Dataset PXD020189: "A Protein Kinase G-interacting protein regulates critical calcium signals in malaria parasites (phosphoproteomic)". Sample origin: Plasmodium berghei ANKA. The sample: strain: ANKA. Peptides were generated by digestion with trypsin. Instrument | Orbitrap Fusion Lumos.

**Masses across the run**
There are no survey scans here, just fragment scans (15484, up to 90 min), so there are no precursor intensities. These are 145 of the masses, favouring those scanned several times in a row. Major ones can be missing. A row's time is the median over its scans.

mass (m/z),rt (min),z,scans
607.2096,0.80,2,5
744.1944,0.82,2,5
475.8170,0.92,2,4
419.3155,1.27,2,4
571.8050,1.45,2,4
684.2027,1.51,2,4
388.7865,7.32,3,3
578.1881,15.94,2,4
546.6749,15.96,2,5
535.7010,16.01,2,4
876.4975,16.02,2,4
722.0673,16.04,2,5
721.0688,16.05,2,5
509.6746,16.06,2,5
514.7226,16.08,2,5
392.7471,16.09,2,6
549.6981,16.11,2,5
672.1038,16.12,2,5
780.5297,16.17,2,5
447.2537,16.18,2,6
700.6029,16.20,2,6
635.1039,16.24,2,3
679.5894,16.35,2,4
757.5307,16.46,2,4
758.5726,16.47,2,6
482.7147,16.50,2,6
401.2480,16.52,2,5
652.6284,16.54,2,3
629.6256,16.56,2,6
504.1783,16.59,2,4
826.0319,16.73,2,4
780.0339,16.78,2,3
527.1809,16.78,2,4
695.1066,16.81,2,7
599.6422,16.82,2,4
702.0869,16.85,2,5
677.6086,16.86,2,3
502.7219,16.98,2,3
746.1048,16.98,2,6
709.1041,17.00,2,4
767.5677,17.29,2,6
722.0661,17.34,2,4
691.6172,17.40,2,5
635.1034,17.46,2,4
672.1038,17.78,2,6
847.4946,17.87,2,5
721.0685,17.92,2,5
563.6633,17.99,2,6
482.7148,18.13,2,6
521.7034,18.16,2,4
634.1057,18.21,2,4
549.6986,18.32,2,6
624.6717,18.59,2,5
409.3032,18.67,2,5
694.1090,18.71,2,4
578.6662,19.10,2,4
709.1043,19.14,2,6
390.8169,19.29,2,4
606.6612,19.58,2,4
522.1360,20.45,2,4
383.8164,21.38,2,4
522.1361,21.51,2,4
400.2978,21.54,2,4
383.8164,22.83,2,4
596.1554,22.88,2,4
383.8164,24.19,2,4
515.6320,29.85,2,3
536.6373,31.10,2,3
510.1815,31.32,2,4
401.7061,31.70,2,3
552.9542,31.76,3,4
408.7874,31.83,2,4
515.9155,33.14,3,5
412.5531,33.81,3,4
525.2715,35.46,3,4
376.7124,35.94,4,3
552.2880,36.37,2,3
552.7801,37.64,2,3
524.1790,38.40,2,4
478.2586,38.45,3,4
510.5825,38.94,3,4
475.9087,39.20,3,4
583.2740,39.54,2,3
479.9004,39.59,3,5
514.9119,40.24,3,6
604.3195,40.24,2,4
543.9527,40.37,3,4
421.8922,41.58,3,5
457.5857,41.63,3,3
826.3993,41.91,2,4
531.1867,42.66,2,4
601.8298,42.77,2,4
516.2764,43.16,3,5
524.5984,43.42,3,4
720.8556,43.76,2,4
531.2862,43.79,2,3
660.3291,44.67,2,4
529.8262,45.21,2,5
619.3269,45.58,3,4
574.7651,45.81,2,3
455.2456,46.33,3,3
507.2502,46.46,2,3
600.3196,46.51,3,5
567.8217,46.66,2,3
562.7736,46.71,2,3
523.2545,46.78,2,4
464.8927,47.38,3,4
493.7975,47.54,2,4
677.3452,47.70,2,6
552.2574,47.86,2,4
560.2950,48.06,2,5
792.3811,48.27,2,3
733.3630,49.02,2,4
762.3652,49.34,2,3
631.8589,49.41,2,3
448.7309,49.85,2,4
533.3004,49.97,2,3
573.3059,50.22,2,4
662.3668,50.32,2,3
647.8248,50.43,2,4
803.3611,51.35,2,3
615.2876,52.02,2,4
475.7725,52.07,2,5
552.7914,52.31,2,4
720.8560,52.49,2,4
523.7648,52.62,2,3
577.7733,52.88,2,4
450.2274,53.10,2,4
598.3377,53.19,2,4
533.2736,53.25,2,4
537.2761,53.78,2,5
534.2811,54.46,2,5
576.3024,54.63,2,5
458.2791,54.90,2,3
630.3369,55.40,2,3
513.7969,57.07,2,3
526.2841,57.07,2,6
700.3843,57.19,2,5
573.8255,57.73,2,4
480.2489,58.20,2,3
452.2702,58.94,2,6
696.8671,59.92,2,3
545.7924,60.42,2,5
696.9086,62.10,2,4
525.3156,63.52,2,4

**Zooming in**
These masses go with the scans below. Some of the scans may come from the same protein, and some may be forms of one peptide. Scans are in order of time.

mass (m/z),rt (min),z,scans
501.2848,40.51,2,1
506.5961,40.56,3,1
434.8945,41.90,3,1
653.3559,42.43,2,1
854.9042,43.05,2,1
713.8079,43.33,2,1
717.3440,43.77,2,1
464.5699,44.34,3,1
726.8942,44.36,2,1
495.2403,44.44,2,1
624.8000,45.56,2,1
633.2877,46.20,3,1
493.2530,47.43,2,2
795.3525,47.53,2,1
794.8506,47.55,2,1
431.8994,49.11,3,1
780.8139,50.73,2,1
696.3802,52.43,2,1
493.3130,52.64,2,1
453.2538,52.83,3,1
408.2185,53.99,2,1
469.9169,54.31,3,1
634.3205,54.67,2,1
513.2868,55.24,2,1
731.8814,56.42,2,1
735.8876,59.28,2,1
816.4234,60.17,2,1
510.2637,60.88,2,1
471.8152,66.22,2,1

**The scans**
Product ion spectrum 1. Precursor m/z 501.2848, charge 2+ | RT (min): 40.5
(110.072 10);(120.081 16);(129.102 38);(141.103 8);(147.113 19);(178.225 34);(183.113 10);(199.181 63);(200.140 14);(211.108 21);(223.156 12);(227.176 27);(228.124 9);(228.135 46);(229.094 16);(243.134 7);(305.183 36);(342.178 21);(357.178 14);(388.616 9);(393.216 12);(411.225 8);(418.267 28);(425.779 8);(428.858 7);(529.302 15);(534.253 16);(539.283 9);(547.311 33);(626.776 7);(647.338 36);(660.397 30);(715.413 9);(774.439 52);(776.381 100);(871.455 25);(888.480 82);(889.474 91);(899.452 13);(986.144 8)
Leading candidate: INNIELSAK
Certainty: 99%
Runners-up: none
Explained peaks:
ion	m/z
y8	888.480
y7	774.439
b2	228.135
y1-H2O	129.102
y3	305.183
y5	547.311
y6	660.397
y4	418.267
y8-NH3	871.455
b3	342.178
b2-NH3	211.108
y1	147.113
internal NN	229.094
y5-H2O	529.302
a2	200.140
internal NIE	357.178
internal IE	243.134

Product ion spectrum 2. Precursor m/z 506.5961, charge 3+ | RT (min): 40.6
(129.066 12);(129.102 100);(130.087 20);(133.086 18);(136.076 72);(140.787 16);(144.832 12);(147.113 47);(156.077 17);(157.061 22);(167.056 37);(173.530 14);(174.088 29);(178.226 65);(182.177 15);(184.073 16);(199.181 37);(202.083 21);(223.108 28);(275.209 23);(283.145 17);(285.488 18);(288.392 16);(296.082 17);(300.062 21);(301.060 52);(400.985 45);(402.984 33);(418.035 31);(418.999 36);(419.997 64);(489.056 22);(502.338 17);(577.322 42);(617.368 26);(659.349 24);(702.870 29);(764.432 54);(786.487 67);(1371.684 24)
Leading candidate: NSYFNKFDNIKK
Certainty: 99%
Runners-up: none
Explained peaks:
ion	m/z
y1-H2O	129.102
Imm-Y	136.076
y6	764.432
y1	147.113
y9++	577.322
a2	174.088
y5	617.368
b11	1371.684
y2	275.209
b2	202.083
y1-NH3	130.087
y4	502.338
b2-H2O	184.073

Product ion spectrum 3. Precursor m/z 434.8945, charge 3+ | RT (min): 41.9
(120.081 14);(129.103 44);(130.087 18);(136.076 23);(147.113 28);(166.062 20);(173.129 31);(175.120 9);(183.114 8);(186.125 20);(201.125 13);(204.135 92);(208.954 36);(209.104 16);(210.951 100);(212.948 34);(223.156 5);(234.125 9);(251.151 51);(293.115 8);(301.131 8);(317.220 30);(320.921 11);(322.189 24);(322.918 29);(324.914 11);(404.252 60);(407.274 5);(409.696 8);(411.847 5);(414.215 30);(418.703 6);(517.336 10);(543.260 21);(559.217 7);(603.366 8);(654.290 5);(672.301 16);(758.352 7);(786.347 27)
Leading candidate: IHYEENLSIGK
Certainty: 99%
Runners-up: none
Explained peaks:
ion	m/z
y2	204.135
y4	404.252
b2	251.151
y1-H2O	129.103
internal LS-CO	173.129
b3	414.215
y3	317.220
y1	147.113
b6	786.347
Imm-Y	136.076
b4	543.260
y2-H2O	186.125
y1-NH3	130.087
b5	672.301
internal LS	201.125
y5	517.336
internal YE	293.115
internal HY	301.131
internal LS-H2O	183.114
internal HYEE	559.217
a6	758.352
b5-H2O	654.290
a2	223.156

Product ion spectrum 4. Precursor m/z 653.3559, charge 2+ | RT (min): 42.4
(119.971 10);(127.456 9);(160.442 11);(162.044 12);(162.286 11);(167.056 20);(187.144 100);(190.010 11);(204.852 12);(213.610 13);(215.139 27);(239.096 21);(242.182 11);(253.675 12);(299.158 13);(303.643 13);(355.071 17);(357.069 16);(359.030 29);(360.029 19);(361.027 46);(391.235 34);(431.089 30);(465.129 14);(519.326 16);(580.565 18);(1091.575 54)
Leading candidate: TIEENISKPFK
Certainty: 90%
Runners-up: none
Explained peaks:
ion	m/z
a2	187.144
y9	1091.575
y3	391.235
b2	215.139
y4	519.326

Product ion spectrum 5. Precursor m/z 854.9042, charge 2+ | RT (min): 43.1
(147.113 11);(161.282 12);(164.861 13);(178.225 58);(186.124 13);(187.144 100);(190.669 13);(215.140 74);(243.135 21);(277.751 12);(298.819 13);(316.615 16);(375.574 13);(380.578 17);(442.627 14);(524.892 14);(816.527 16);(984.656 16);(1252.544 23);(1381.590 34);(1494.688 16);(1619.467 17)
Leading candidate: TIIENENYNDNIEK
Certainty: 90%
Runners-up: none
Explained peaks:
ion	m/z
a2	187.144
b2	215.140
y11	1381.590
y10	1252.544
internal IE	243.135
y12	1494.688
y1	147.113

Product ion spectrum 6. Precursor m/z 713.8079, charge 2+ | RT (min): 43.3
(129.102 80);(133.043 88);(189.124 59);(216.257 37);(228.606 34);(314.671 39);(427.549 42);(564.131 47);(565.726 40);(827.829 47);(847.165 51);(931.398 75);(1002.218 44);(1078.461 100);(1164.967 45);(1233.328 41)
Leading candidate: LKGDNEC[+57.0215]NFC[+57.0215]AV
Certainty: 90%
Runners-up: none
Explained peaks:
ion	m/z
b9	1078.461
Imm-C(cam)	133.043
b8	931.398
y2	189.124

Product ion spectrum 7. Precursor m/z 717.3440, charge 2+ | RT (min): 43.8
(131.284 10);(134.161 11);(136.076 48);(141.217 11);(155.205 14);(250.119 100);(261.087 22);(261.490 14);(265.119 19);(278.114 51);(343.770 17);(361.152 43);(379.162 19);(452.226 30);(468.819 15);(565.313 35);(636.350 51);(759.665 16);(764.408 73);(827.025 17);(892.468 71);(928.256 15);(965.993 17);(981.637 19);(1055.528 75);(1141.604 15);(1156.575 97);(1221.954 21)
Leading candidate: NYTYQQAIYNR
Certainty: 99%
Runners-up: none
Explained peaks:
ion	m/z
a2	250.119
y9	1156.575
y8	1055.528
y6	764.408
y7	892.468
b2	278.114
y5	636.350
Imm-Y	136.076
b3-H2O	361.152
y4	565.313
y3	452.226
b2-NH3	261.087
internal YT	265.119
b3	379.162

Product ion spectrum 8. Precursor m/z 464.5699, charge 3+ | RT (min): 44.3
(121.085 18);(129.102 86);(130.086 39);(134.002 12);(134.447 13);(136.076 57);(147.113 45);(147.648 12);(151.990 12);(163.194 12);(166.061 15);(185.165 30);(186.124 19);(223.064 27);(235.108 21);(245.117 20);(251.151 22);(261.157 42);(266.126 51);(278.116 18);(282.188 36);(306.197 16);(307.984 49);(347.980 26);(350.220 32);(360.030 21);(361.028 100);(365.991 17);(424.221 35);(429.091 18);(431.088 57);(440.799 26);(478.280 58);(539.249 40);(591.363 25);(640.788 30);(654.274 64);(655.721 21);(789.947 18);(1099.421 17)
Leading candidate: VIHQIFDDYNK
Certainty: 99%
Runners-up: none
Explained peaks:
ion	m/z
y1-H2O	129.102
y5	654.274
b4	478.280
Imm-Y	136.076
y1	147.113
y2	261.157
y4	539.249
y1-NH3	130.086
y3	424.221
b3	350.220
a2	185.165
b5	591.363

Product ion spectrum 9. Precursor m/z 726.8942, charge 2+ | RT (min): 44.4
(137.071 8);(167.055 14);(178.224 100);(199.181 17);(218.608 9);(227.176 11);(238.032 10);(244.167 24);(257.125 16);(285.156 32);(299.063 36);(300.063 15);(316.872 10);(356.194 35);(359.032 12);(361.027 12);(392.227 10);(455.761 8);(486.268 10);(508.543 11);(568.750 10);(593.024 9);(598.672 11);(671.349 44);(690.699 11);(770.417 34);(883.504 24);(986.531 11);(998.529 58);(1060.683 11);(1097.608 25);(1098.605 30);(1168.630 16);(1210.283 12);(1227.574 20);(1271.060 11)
Leading candidate: VGQAVDIVGQAGNPK
Certainty: 99%
Runners-up: none
Explained peaks:
ion	m/z
y10	998.529
y7	671.349
b4	356.194
y8	770.417
b3	285.156
y11 isotope	1098.605
y11	1097.608
y9	883.504
y2	244.167
y12	1168.630
internal GQA	257.125
y5	486.268

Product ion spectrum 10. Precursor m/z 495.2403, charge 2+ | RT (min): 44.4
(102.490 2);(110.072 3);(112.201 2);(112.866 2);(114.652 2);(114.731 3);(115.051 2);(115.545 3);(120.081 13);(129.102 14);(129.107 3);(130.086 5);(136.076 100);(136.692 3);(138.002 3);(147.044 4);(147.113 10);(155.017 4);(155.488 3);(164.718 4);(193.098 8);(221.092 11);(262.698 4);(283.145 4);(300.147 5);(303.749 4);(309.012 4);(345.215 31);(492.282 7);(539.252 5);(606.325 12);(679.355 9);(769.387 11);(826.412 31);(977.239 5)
Leading candidate: YGYNFPTK
Certainty: 99%
Runners-up: none
Explained peaks:
ion	m/z
Imm-Y	136.076
y3	345.215
y7	826.412
y1-H2O	129.102
Imm-F	120.081
y5	606.325
b2	221.092
y6	769.387
y1	147.113
a2	193.098
y4	492.282
y1-NH3	130.086

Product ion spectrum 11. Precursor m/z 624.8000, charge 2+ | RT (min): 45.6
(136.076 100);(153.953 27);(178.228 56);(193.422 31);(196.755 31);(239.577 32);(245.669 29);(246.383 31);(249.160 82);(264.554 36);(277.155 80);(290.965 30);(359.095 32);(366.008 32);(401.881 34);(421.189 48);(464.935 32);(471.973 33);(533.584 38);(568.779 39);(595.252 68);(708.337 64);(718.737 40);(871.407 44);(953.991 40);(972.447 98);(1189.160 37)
Leading candidate: YLTYLSSC[+57.0215]NK
Certainty: 99%
Runners-up: none
Explained peaks:
ion	m/z
Imm-Y	136.076
y8	972.447
a2	249.160
b2	277.155
y5	595.252
y6	708.337
y3	421.189
y7	871.407

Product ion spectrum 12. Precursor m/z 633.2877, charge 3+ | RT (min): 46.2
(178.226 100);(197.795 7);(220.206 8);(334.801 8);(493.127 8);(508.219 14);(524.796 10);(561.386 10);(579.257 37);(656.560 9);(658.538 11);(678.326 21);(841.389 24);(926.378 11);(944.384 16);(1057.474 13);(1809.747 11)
Leading candidate: GHDNFNTSALYVANC[+57.0215]SK
Certainty: 90%
Runners-up: none
Explained peaks:
ion	m/z
y5	579.257
y7	841.389
y6	678.326
b9	944.384
y4	508.219
b10	1057.474
b9-H2O	926.378

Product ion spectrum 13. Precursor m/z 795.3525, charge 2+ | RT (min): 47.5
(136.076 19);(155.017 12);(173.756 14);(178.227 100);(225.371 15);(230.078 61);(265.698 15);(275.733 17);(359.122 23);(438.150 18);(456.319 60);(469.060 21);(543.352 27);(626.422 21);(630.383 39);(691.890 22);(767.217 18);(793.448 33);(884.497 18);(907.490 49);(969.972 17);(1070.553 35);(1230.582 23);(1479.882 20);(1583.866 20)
Leading candidate: NDEC[+57.0215]YNYSSPLVK picked at isotope +1
Certainty: 99%
Runners-up: none
Explained peaks:
ion	m/z
b2	230.078
y4	456.319
y8	907.490
y6	630.383
y9	1070.553
y7	793.448
y5	543.352
y10	1230.582
b3	359.122
Imm-Y	136.076

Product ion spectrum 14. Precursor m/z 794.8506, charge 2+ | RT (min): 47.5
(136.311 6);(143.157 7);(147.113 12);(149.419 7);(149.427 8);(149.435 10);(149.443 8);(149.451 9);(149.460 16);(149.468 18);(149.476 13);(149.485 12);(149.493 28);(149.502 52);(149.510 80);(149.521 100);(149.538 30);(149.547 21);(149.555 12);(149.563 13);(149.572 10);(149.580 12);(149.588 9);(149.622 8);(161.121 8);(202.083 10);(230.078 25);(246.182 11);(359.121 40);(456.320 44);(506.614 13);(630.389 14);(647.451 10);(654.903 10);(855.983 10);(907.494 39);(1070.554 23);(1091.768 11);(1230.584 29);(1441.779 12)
Leading candidate: NDEC[+57.0215]YNYSSPLVK
Certainty: 99%
Runners-up: none
Explained peaks:
ion	m/z
y4	456.320
b3	359.121
y8	907.494
y10	1230.584
b2	230.078
y9	1070.554
y6	630.389
y1	147.113
y2	246.182
a2	202.083

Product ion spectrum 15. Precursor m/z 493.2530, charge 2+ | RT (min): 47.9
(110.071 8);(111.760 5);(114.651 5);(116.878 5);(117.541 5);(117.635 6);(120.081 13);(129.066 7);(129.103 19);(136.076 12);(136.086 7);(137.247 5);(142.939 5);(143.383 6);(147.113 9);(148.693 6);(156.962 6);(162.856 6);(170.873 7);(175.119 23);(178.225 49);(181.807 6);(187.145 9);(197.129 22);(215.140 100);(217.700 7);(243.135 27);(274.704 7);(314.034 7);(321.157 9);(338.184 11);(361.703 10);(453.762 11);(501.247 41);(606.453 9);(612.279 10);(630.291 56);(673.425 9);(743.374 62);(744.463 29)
Leading candidate: EILEYYR
Certainty: 99%
Runners-up: none
Explained peaks:
ion	m/z
a2	215.140
y5	743.374
y4	630.291
y3	501.247
b2	243.135
y1	175.119
Imm-Y	136.076
y2	338.184
y4-H2O	612.279
y2-NH3	321.157

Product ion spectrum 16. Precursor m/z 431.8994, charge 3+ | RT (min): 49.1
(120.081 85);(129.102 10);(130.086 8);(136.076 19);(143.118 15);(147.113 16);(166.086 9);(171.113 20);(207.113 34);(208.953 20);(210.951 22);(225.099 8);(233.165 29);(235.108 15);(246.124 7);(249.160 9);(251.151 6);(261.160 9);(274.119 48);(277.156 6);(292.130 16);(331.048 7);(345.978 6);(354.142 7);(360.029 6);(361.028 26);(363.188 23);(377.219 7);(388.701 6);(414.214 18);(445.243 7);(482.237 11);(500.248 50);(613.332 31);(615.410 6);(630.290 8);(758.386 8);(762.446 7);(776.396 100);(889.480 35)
Leading candidate: IGSFIYIHSEK
Certainty: 99%
Runners-up: none
Explained peaks:
ion	m/z
y6	776.396
Imm-F	120.081
y4	500.248
internal GSF-H2O	274.119
y7	889.480
internal SF-CO	207.113
y5	613.332
internal FI-CO	233.165
y3	363.188
b2	171.113
Imm-Y	136.076
internal YIH	414.214
y1	147.113
internal GSF	292.130
internal SF	235.108
a2	143.118
y4-H2O	482.237
y1-H2O	129.102
internal IY-CO	249.160
internal FI	261.160
y6-H2O	758.386
internal HS	225.099
y1-NH3	130.086
y7++	445.243
internal HSE	354.142
internal IY	277.156
y6++	388.701
internal IH	251.151

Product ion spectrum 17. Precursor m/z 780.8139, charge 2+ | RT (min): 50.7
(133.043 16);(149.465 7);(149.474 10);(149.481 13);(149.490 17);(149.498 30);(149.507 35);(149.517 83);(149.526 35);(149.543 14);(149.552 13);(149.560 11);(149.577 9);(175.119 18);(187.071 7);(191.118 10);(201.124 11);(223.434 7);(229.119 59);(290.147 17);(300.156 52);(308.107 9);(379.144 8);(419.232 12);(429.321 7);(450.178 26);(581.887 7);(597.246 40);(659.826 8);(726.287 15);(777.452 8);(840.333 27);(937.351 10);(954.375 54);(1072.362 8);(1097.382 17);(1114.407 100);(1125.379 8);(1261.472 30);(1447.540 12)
Leading candidate: LDAFC[+57.0215]NNEFC[+57.0215]DR
Certainty: 99%
Runners-up: none
Explained peaks:
ion	m/z
y8	1114.407
b2	229.119
y7	954.375
b3	300.156
y4	597.246
y9	1261.472
y6	840.333
y3	450.178
y1	175.119
y2	290.147
y8-NH3	1097.382
Imm-C(cam)	133.043
y5	726.287
y11	1447.540
a2	201.124
y7-NH3	937.351
internal FC[+57.0215]	308.107
internal AFC[+57.0215]	379.144
internal DA	187.071

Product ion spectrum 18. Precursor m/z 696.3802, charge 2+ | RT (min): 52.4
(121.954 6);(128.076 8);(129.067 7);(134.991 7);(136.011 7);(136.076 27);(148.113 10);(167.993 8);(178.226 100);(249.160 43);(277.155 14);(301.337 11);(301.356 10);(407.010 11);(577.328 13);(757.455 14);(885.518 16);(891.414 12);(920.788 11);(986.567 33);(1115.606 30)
Leading candidate: LYETQNEIIIR
Certainty: 90%
Runners-up: none
Explained peaks:
ion	m/z
a2	249.160
y8	986.567
y9	1115.606
Imm-Y	136.076
y7	885.518
y6	757.455
b2	277.155

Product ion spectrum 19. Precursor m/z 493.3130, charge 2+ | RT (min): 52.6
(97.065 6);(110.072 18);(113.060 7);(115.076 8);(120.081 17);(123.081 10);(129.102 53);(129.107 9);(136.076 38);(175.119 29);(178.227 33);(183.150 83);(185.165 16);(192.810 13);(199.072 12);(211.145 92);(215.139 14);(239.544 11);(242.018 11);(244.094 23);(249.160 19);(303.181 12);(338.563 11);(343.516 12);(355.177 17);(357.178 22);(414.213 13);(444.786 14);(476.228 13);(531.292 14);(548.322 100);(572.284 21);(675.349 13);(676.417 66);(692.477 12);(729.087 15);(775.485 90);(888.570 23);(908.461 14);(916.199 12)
Leading candidate: unidentified

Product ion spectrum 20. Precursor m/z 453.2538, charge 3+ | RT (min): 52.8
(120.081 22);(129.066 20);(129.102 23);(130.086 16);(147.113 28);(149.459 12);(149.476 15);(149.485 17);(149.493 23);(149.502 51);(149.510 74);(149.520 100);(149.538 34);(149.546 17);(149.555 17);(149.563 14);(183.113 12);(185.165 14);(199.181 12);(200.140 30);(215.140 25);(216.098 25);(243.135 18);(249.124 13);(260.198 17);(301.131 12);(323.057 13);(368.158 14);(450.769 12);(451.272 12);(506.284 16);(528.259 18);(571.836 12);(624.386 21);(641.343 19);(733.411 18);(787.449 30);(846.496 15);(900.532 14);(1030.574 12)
Leading candidate: TNLEIYHNLIK
Certainty: 99%
Runners-up: none
Explained peaks:
ion	m/z
y6	787.449
y1	147.113
b2	216.098
y1-H2O	129.102
y5	624.386
internal IYHN	528.259
y2	260.198
y1-NH3	130.086
y8-H2O++	506.284
y7	900.532
y9++	571.836
y7++ isotope	451.272
y7++	450.769

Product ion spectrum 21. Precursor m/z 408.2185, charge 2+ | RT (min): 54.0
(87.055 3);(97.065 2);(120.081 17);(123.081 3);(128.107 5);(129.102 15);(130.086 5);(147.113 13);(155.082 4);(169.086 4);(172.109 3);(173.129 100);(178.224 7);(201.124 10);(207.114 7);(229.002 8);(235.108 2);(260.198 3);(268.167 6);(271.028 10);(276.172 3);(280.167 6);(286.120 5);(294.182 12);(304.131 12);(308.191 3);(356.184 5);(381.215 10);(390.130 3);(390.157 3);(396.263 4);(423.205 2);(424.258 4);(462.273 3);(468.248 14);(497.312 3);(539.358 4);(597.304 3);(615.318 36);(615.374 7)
Leading candidate: SIFSSFK
Certainty: 99%
Runners-up: none
Explained peaks:
ion	m/z
a2	173.129
y5	615.318
Imm-F	120.081
y1-H2O	129.102
y4	468.248
y1	147.113
y2	294.182
y3	381.215
b2	201.124
internal FS-CO	207.114
y1-NH3	130.086
y2-H2O	276.172
y5-H2O	597.304
internal FS	235.108

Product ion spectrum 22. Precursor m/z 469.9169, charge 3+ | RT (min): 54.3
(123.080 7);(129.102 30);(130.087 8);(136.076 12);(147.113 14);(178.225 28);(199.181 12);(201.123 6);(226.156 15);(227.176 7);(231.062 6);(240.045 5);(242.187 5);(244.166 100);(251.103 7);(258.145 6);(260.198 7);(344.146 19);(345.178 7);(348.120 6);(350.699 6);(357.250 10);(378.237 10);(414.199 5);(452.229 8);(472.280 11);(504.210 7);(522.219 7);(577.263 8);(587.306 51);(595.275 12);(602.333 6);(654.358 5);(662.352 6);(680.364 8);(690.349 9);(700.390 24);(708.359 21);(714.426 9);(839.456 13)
Leading candidate: TKDYSLIDDIPK
Certainty: 99%
Runners-up: none
Explained peaks:
ion	m/z
y2	244.166
y5	587.306
y1-H2O	129.102
y6	700.390
b6	708.359
internal IDD	344.146
y2-H2O	226.156
y1	147.113
Imm-Y	136.076
internal LI-CO	199.181
b5	595.275
y4	472.280
y3	357.250
b6-H2O	690.349
y1-NH3	130.087
b5-H2O	577.263
a6	680.364
internal YS	251.103
internal LI	227.176
b3	345.178
y6++	350.699
internal DD	231.062
internal SL	201.123

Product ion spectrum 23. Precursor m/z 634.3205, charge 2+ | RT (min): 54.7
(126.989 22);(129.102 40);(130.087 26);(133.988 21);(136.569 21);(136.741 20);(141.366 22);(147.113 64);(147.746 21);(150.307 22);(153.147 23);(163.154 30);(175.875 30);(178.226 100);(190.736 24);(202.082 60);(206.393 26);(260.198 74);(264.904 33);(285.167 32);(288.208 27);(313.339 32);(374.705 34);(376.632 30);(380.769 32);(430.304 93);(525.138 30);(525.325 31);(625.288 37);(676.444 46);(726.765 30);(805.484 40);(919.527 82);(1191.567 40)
Leading candidate: SNM[+15.9949]NEFVGIIK
Certainty: 99%
Runners-up: none
Explained peaks:
ion	m/z
y4	430.304
y8	919.527
y2	260.198
y1	147.113
b2	202.082
y6	676.444
y1-H2O	129.102
y7	805.484
y1-NH3	130.087

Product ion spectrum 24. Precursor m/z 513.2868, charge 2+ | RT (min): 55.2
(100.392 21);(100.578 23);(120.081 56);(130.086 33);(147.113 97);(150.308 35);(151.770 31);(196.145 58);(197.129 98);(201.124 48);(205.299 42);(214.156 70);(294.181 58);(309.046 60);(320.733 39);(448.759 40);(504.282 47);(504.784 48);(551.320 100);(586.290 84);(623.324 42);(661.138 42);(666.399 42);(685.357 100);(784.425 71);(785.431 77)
Leading candidate: QIVVEYFK
Certainty: 90%
Runners-up: none
Explained peaks:
ion	m/z
y5	685.357
b5-H2O	551.320
y1	147.113
y4	586.290
y6	784.425
a2	214.156
y2	294.181
Imm-F	120.081
parent-H2O++ isotope	504.784
parent-H2O++	504.282
y1-NH3	130.086

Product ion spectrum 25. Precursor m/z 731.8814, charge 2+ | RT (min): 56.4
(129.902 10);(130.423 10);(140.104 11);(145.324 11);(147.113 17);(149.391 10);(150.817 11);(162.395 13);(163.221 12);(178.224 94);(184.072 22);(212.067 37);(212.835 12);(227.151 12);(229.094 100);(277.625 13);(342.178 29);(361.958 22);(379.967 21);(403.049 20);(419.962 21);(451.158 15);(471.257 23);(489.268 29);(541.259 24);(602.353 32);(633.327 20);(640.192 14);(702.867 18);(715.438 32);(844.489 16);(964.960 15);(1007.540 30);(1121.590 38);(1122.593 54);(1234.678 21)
Leading candidate: NNINYEIIENVK
Certainty: 99%
Runners-up: none
Explained peaks:
ion	m/z
b2	229.094
y9	1121.590
b2-NH3	212.067
y6	715.438
y5	602.353
y8	1007.540
y4	489.268
b3	342.178
y4-H2O	471.257
y10	1234.678
y1	147.113
y7	844.489

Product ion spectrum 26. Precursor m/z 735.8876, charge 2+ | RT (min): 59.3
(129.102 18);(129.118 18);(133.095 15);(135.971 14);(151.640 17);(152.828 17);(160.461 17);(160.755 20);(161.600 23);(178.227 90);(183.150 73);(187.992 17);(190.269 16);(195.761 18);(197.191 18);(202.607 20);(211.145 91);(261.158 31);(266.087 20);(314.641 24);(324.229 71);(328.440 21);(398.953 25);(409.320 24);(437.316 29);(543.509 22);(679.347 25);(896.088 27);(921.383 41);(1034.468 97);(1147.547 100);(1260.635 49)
Leading candidate: LPIILDDAETENK
Certainty: 99%
Runners-up: none
Explained peaks:
ion	m/z
y10	1147.547
y9	1034.468
b2	211.145
a2	183.150
b3	324.229
y11	1260.635
y8	921.383
y2	261.158
b4	437.316
y12++	679.347
a4	409.320
y1-H2O	129.102

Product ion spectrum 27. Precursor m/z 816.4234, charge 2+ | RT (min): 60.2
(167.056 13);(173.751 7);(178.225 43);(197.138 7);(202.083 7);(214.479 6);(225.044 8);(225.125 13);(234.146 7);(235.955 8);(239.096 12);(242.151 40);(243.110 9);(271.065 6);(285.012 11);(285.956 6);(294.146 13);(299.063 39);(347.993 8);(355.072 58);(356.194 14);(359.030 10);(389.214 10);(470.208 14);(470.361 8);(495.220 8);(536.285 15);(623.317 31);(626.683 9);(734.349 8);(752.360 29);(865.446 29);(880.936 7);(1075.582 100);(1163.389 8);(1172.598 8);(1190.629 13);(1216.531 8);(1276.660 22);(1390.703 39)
Leading candidate: IQNSNPLLESFGNAK
Certainty: 99%
Runners-up: none
Explained peaks:
ion	m/z
y10	1075.582
b2	242.151
y13	1390.703
y6	623.317
y7	752.360
y8	865.446
y12	1276.660
y5	536.285
b3	356.194
b2-NH3	225.125
y4	389.214
internal QN	243.110
y11-NH3	1172.598
y7-H2O	734.349
internal NS	202.083

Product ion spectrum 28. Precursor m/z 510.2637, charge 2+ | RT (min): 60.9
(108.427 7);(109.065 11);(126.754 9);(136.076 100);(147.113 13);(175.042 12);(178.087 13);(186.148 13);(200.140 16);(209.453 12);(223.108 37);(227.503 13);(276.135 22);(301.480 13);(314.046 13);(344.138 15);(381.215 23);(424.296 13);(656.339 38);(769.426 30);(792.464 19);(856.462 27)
Leading candidate: YSIFQFSK
Certainty: 99%
Runners-up: none
Explained peaks:
ion	m/z
Imm-Y	136.076
y5	656.339
a2	223.108
y6	769.426
y7	856.462
y3	381.215
internal FQ	276.135
y1	147.113

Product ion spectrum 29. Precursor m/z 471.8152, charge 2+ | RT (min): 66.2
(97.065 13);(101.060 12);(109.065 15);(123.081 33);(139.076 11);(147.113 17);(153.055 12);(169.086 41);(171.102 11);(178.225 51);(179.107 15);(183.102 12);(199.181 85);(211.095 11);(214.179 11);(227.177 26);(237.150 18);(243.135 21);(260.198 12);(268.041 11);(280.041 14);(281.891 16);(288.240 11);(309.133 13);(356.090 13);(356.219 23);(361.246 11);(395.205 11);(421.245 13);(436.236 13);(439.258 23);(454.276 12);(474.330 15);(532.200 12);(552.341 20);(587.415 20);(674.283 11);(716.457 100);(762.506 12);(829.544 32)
Leading candidate: ILEILTIK
Certainty: 99%
Runners-up: none
Explained peaks:
ion	m/z
y6	716.457
a2	199.181
y7	829.544
b2	227.177
b3	356.219
internal LE	243.135
y5	587.415
y1	147.113
y4	474.330
y2	260.198
y3	361.246

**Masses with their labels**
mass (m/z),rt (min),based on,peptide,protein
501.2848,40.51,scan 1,INNIELSAK,Serine repeat antigen 2 (A0A509AHK5)
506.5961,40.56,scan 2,NSYFNKFDNIKK,"Myosin K, putative (A0A509AJF0)"
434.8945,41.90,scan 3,IHYEENLSIGK,"Myosin K, putative (A0A509AJF0)"
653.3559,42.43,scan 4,TIEENISKPFK,"Vacuolar protein sorting-associated protein 3, putative (A0A509AMZ2)"
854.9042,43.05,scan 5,TIIENENYNDNIEK,"Myosin K, putative (A0A509AJF0)"
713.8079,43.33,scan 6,LKGDNEC[+57.0215]NFC[+57.0215]AV,Serine repeat antigen 2 (A0A509AHK5)
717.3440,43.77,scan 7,NYTYQQAIYNR,"Myosin K, putative (A0A509AJF0)"
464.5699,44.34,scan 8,VIHQIFDDYNK,Armadillo repeat protein PF16 (A0A509AJN7)
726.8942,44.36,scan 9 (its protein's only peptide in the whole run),VGQAVDIVGQAGNPK,"26S proteasome regulatory subunit RPN1, putative (A0A509AF33) (rests on one peptide)"
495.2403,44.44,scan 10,YGYNFPTK,"Myosin K, putative (A0A509AJF0)"
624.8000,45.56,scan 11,YLTYLSSC[+57.0215]NK,"Myosin K, putative (A0A509AJF0)"
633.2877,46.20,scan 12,GHDNFNTSALYVANC[+57.0215]SK,Serine repeat antigen 2 (A0A509AHK5)
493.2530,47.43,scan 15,EILEYYR,"Myosin K, putative (A0A509AJF0)"
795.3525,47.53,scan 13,NDEC[+57.0215]YNYSSPLVK picked at isotope +1,Serine repeat antigen 2 (A0A509AHK5)
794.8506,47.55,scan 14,NDEC[+57.0215]YNYSSPLVK,Serine repeat antigen 2 (A0A509AHK5)
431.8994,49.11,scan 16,IGSFIYIHSEK,"Myosin K, putative (A0A509AJF0)"
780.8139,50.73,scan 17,LDAFC[+57.0215]NNEFC[+57.0215]DR,Serine repeat antigen 2 (A0A509AHK5)
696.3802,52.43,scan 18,LYETQNEIIIR,"BEACH domain-containing protein, putative (A0A509AJU3)"
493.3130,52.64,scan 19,unknown,-
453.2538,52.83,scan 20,TNLEIYHNLIK,"Vacuolar protein sorting-associated protein 3, putative (A0A509AMZ2)"
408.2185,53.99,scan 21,SIFSSFK,"Myosin K, putative (A0A509AJF0)"
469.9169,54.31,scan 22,TKDYSLIDDIPK,Serine repeat antigen 2 (A0A509AHK5)
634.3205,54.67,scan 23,SNM[+15.9949]NEFVGIIK,Serine repeat antigen 2 (A0A509AHK5)
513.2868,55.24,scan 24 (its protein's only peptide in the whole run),QIVVEYFK,"CCR4-NOT transcription complex subunit 4, putative (A0A509AW00) (rests on one peptide)"
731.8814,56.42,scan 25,NNINYEIIENVK,"Myosin K, putative (A0A509AJF0)"
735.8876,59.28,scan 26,LPIILDDAETENK,Serine repeat antigen 2 (A0A509AHK5)
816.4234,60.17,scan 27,IQNSNPLLESFGNAK,"Myosin K, putative (A0A509AJF0)"
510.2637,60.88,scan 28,YSIFQFSK,Armadillo repeat protein PF16 (A0A509AJN7)
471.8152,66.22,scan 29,ILEILTIK,"Myosin K, putative (A0A509AJF0)"

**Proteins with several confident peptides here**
- Scans 1, 6, 12, 13, 14, 17, 22, 23 and 26: 8 peptides of Serine repeat antigen 2 (PBANKA_0305000, A0A509AHK5). These scans cover residues 261-269, 373-384, 417-429, 560-572, 615-626, 665-681, 764-774 and 1111-1122 of its 1122 residues.
- Scans 2, 3, 5, 7, 10, 11, 15, 16, 21, 25, 27 and 29: 12 peptides of Myosin K, putative (PBANKA_0908500, A0A509AJF0). These scans cover residues 38-44, 82-93, 219-228, 275-286, 332-346, 600-607, 615-625, 699-712, 765-775, 967-973, 1307-1317 and 1354-1361 of its 1629 residues.
- Scans 4 and 20: 2 peptides of Vacuolar protein sorting-associated protein 3, putative (PBANKA_1019600, A0A509AMZ2). These scans cover residues 519-529 and 1289-1299 of its 1360 residues.
- Scans 8 and 28: 2 peptides of Armadillo repeat protein PF16 (PBANKA_0917400, A0A509AJN7). These scans cover residues 4-14 and 431-438 of its 509 residues.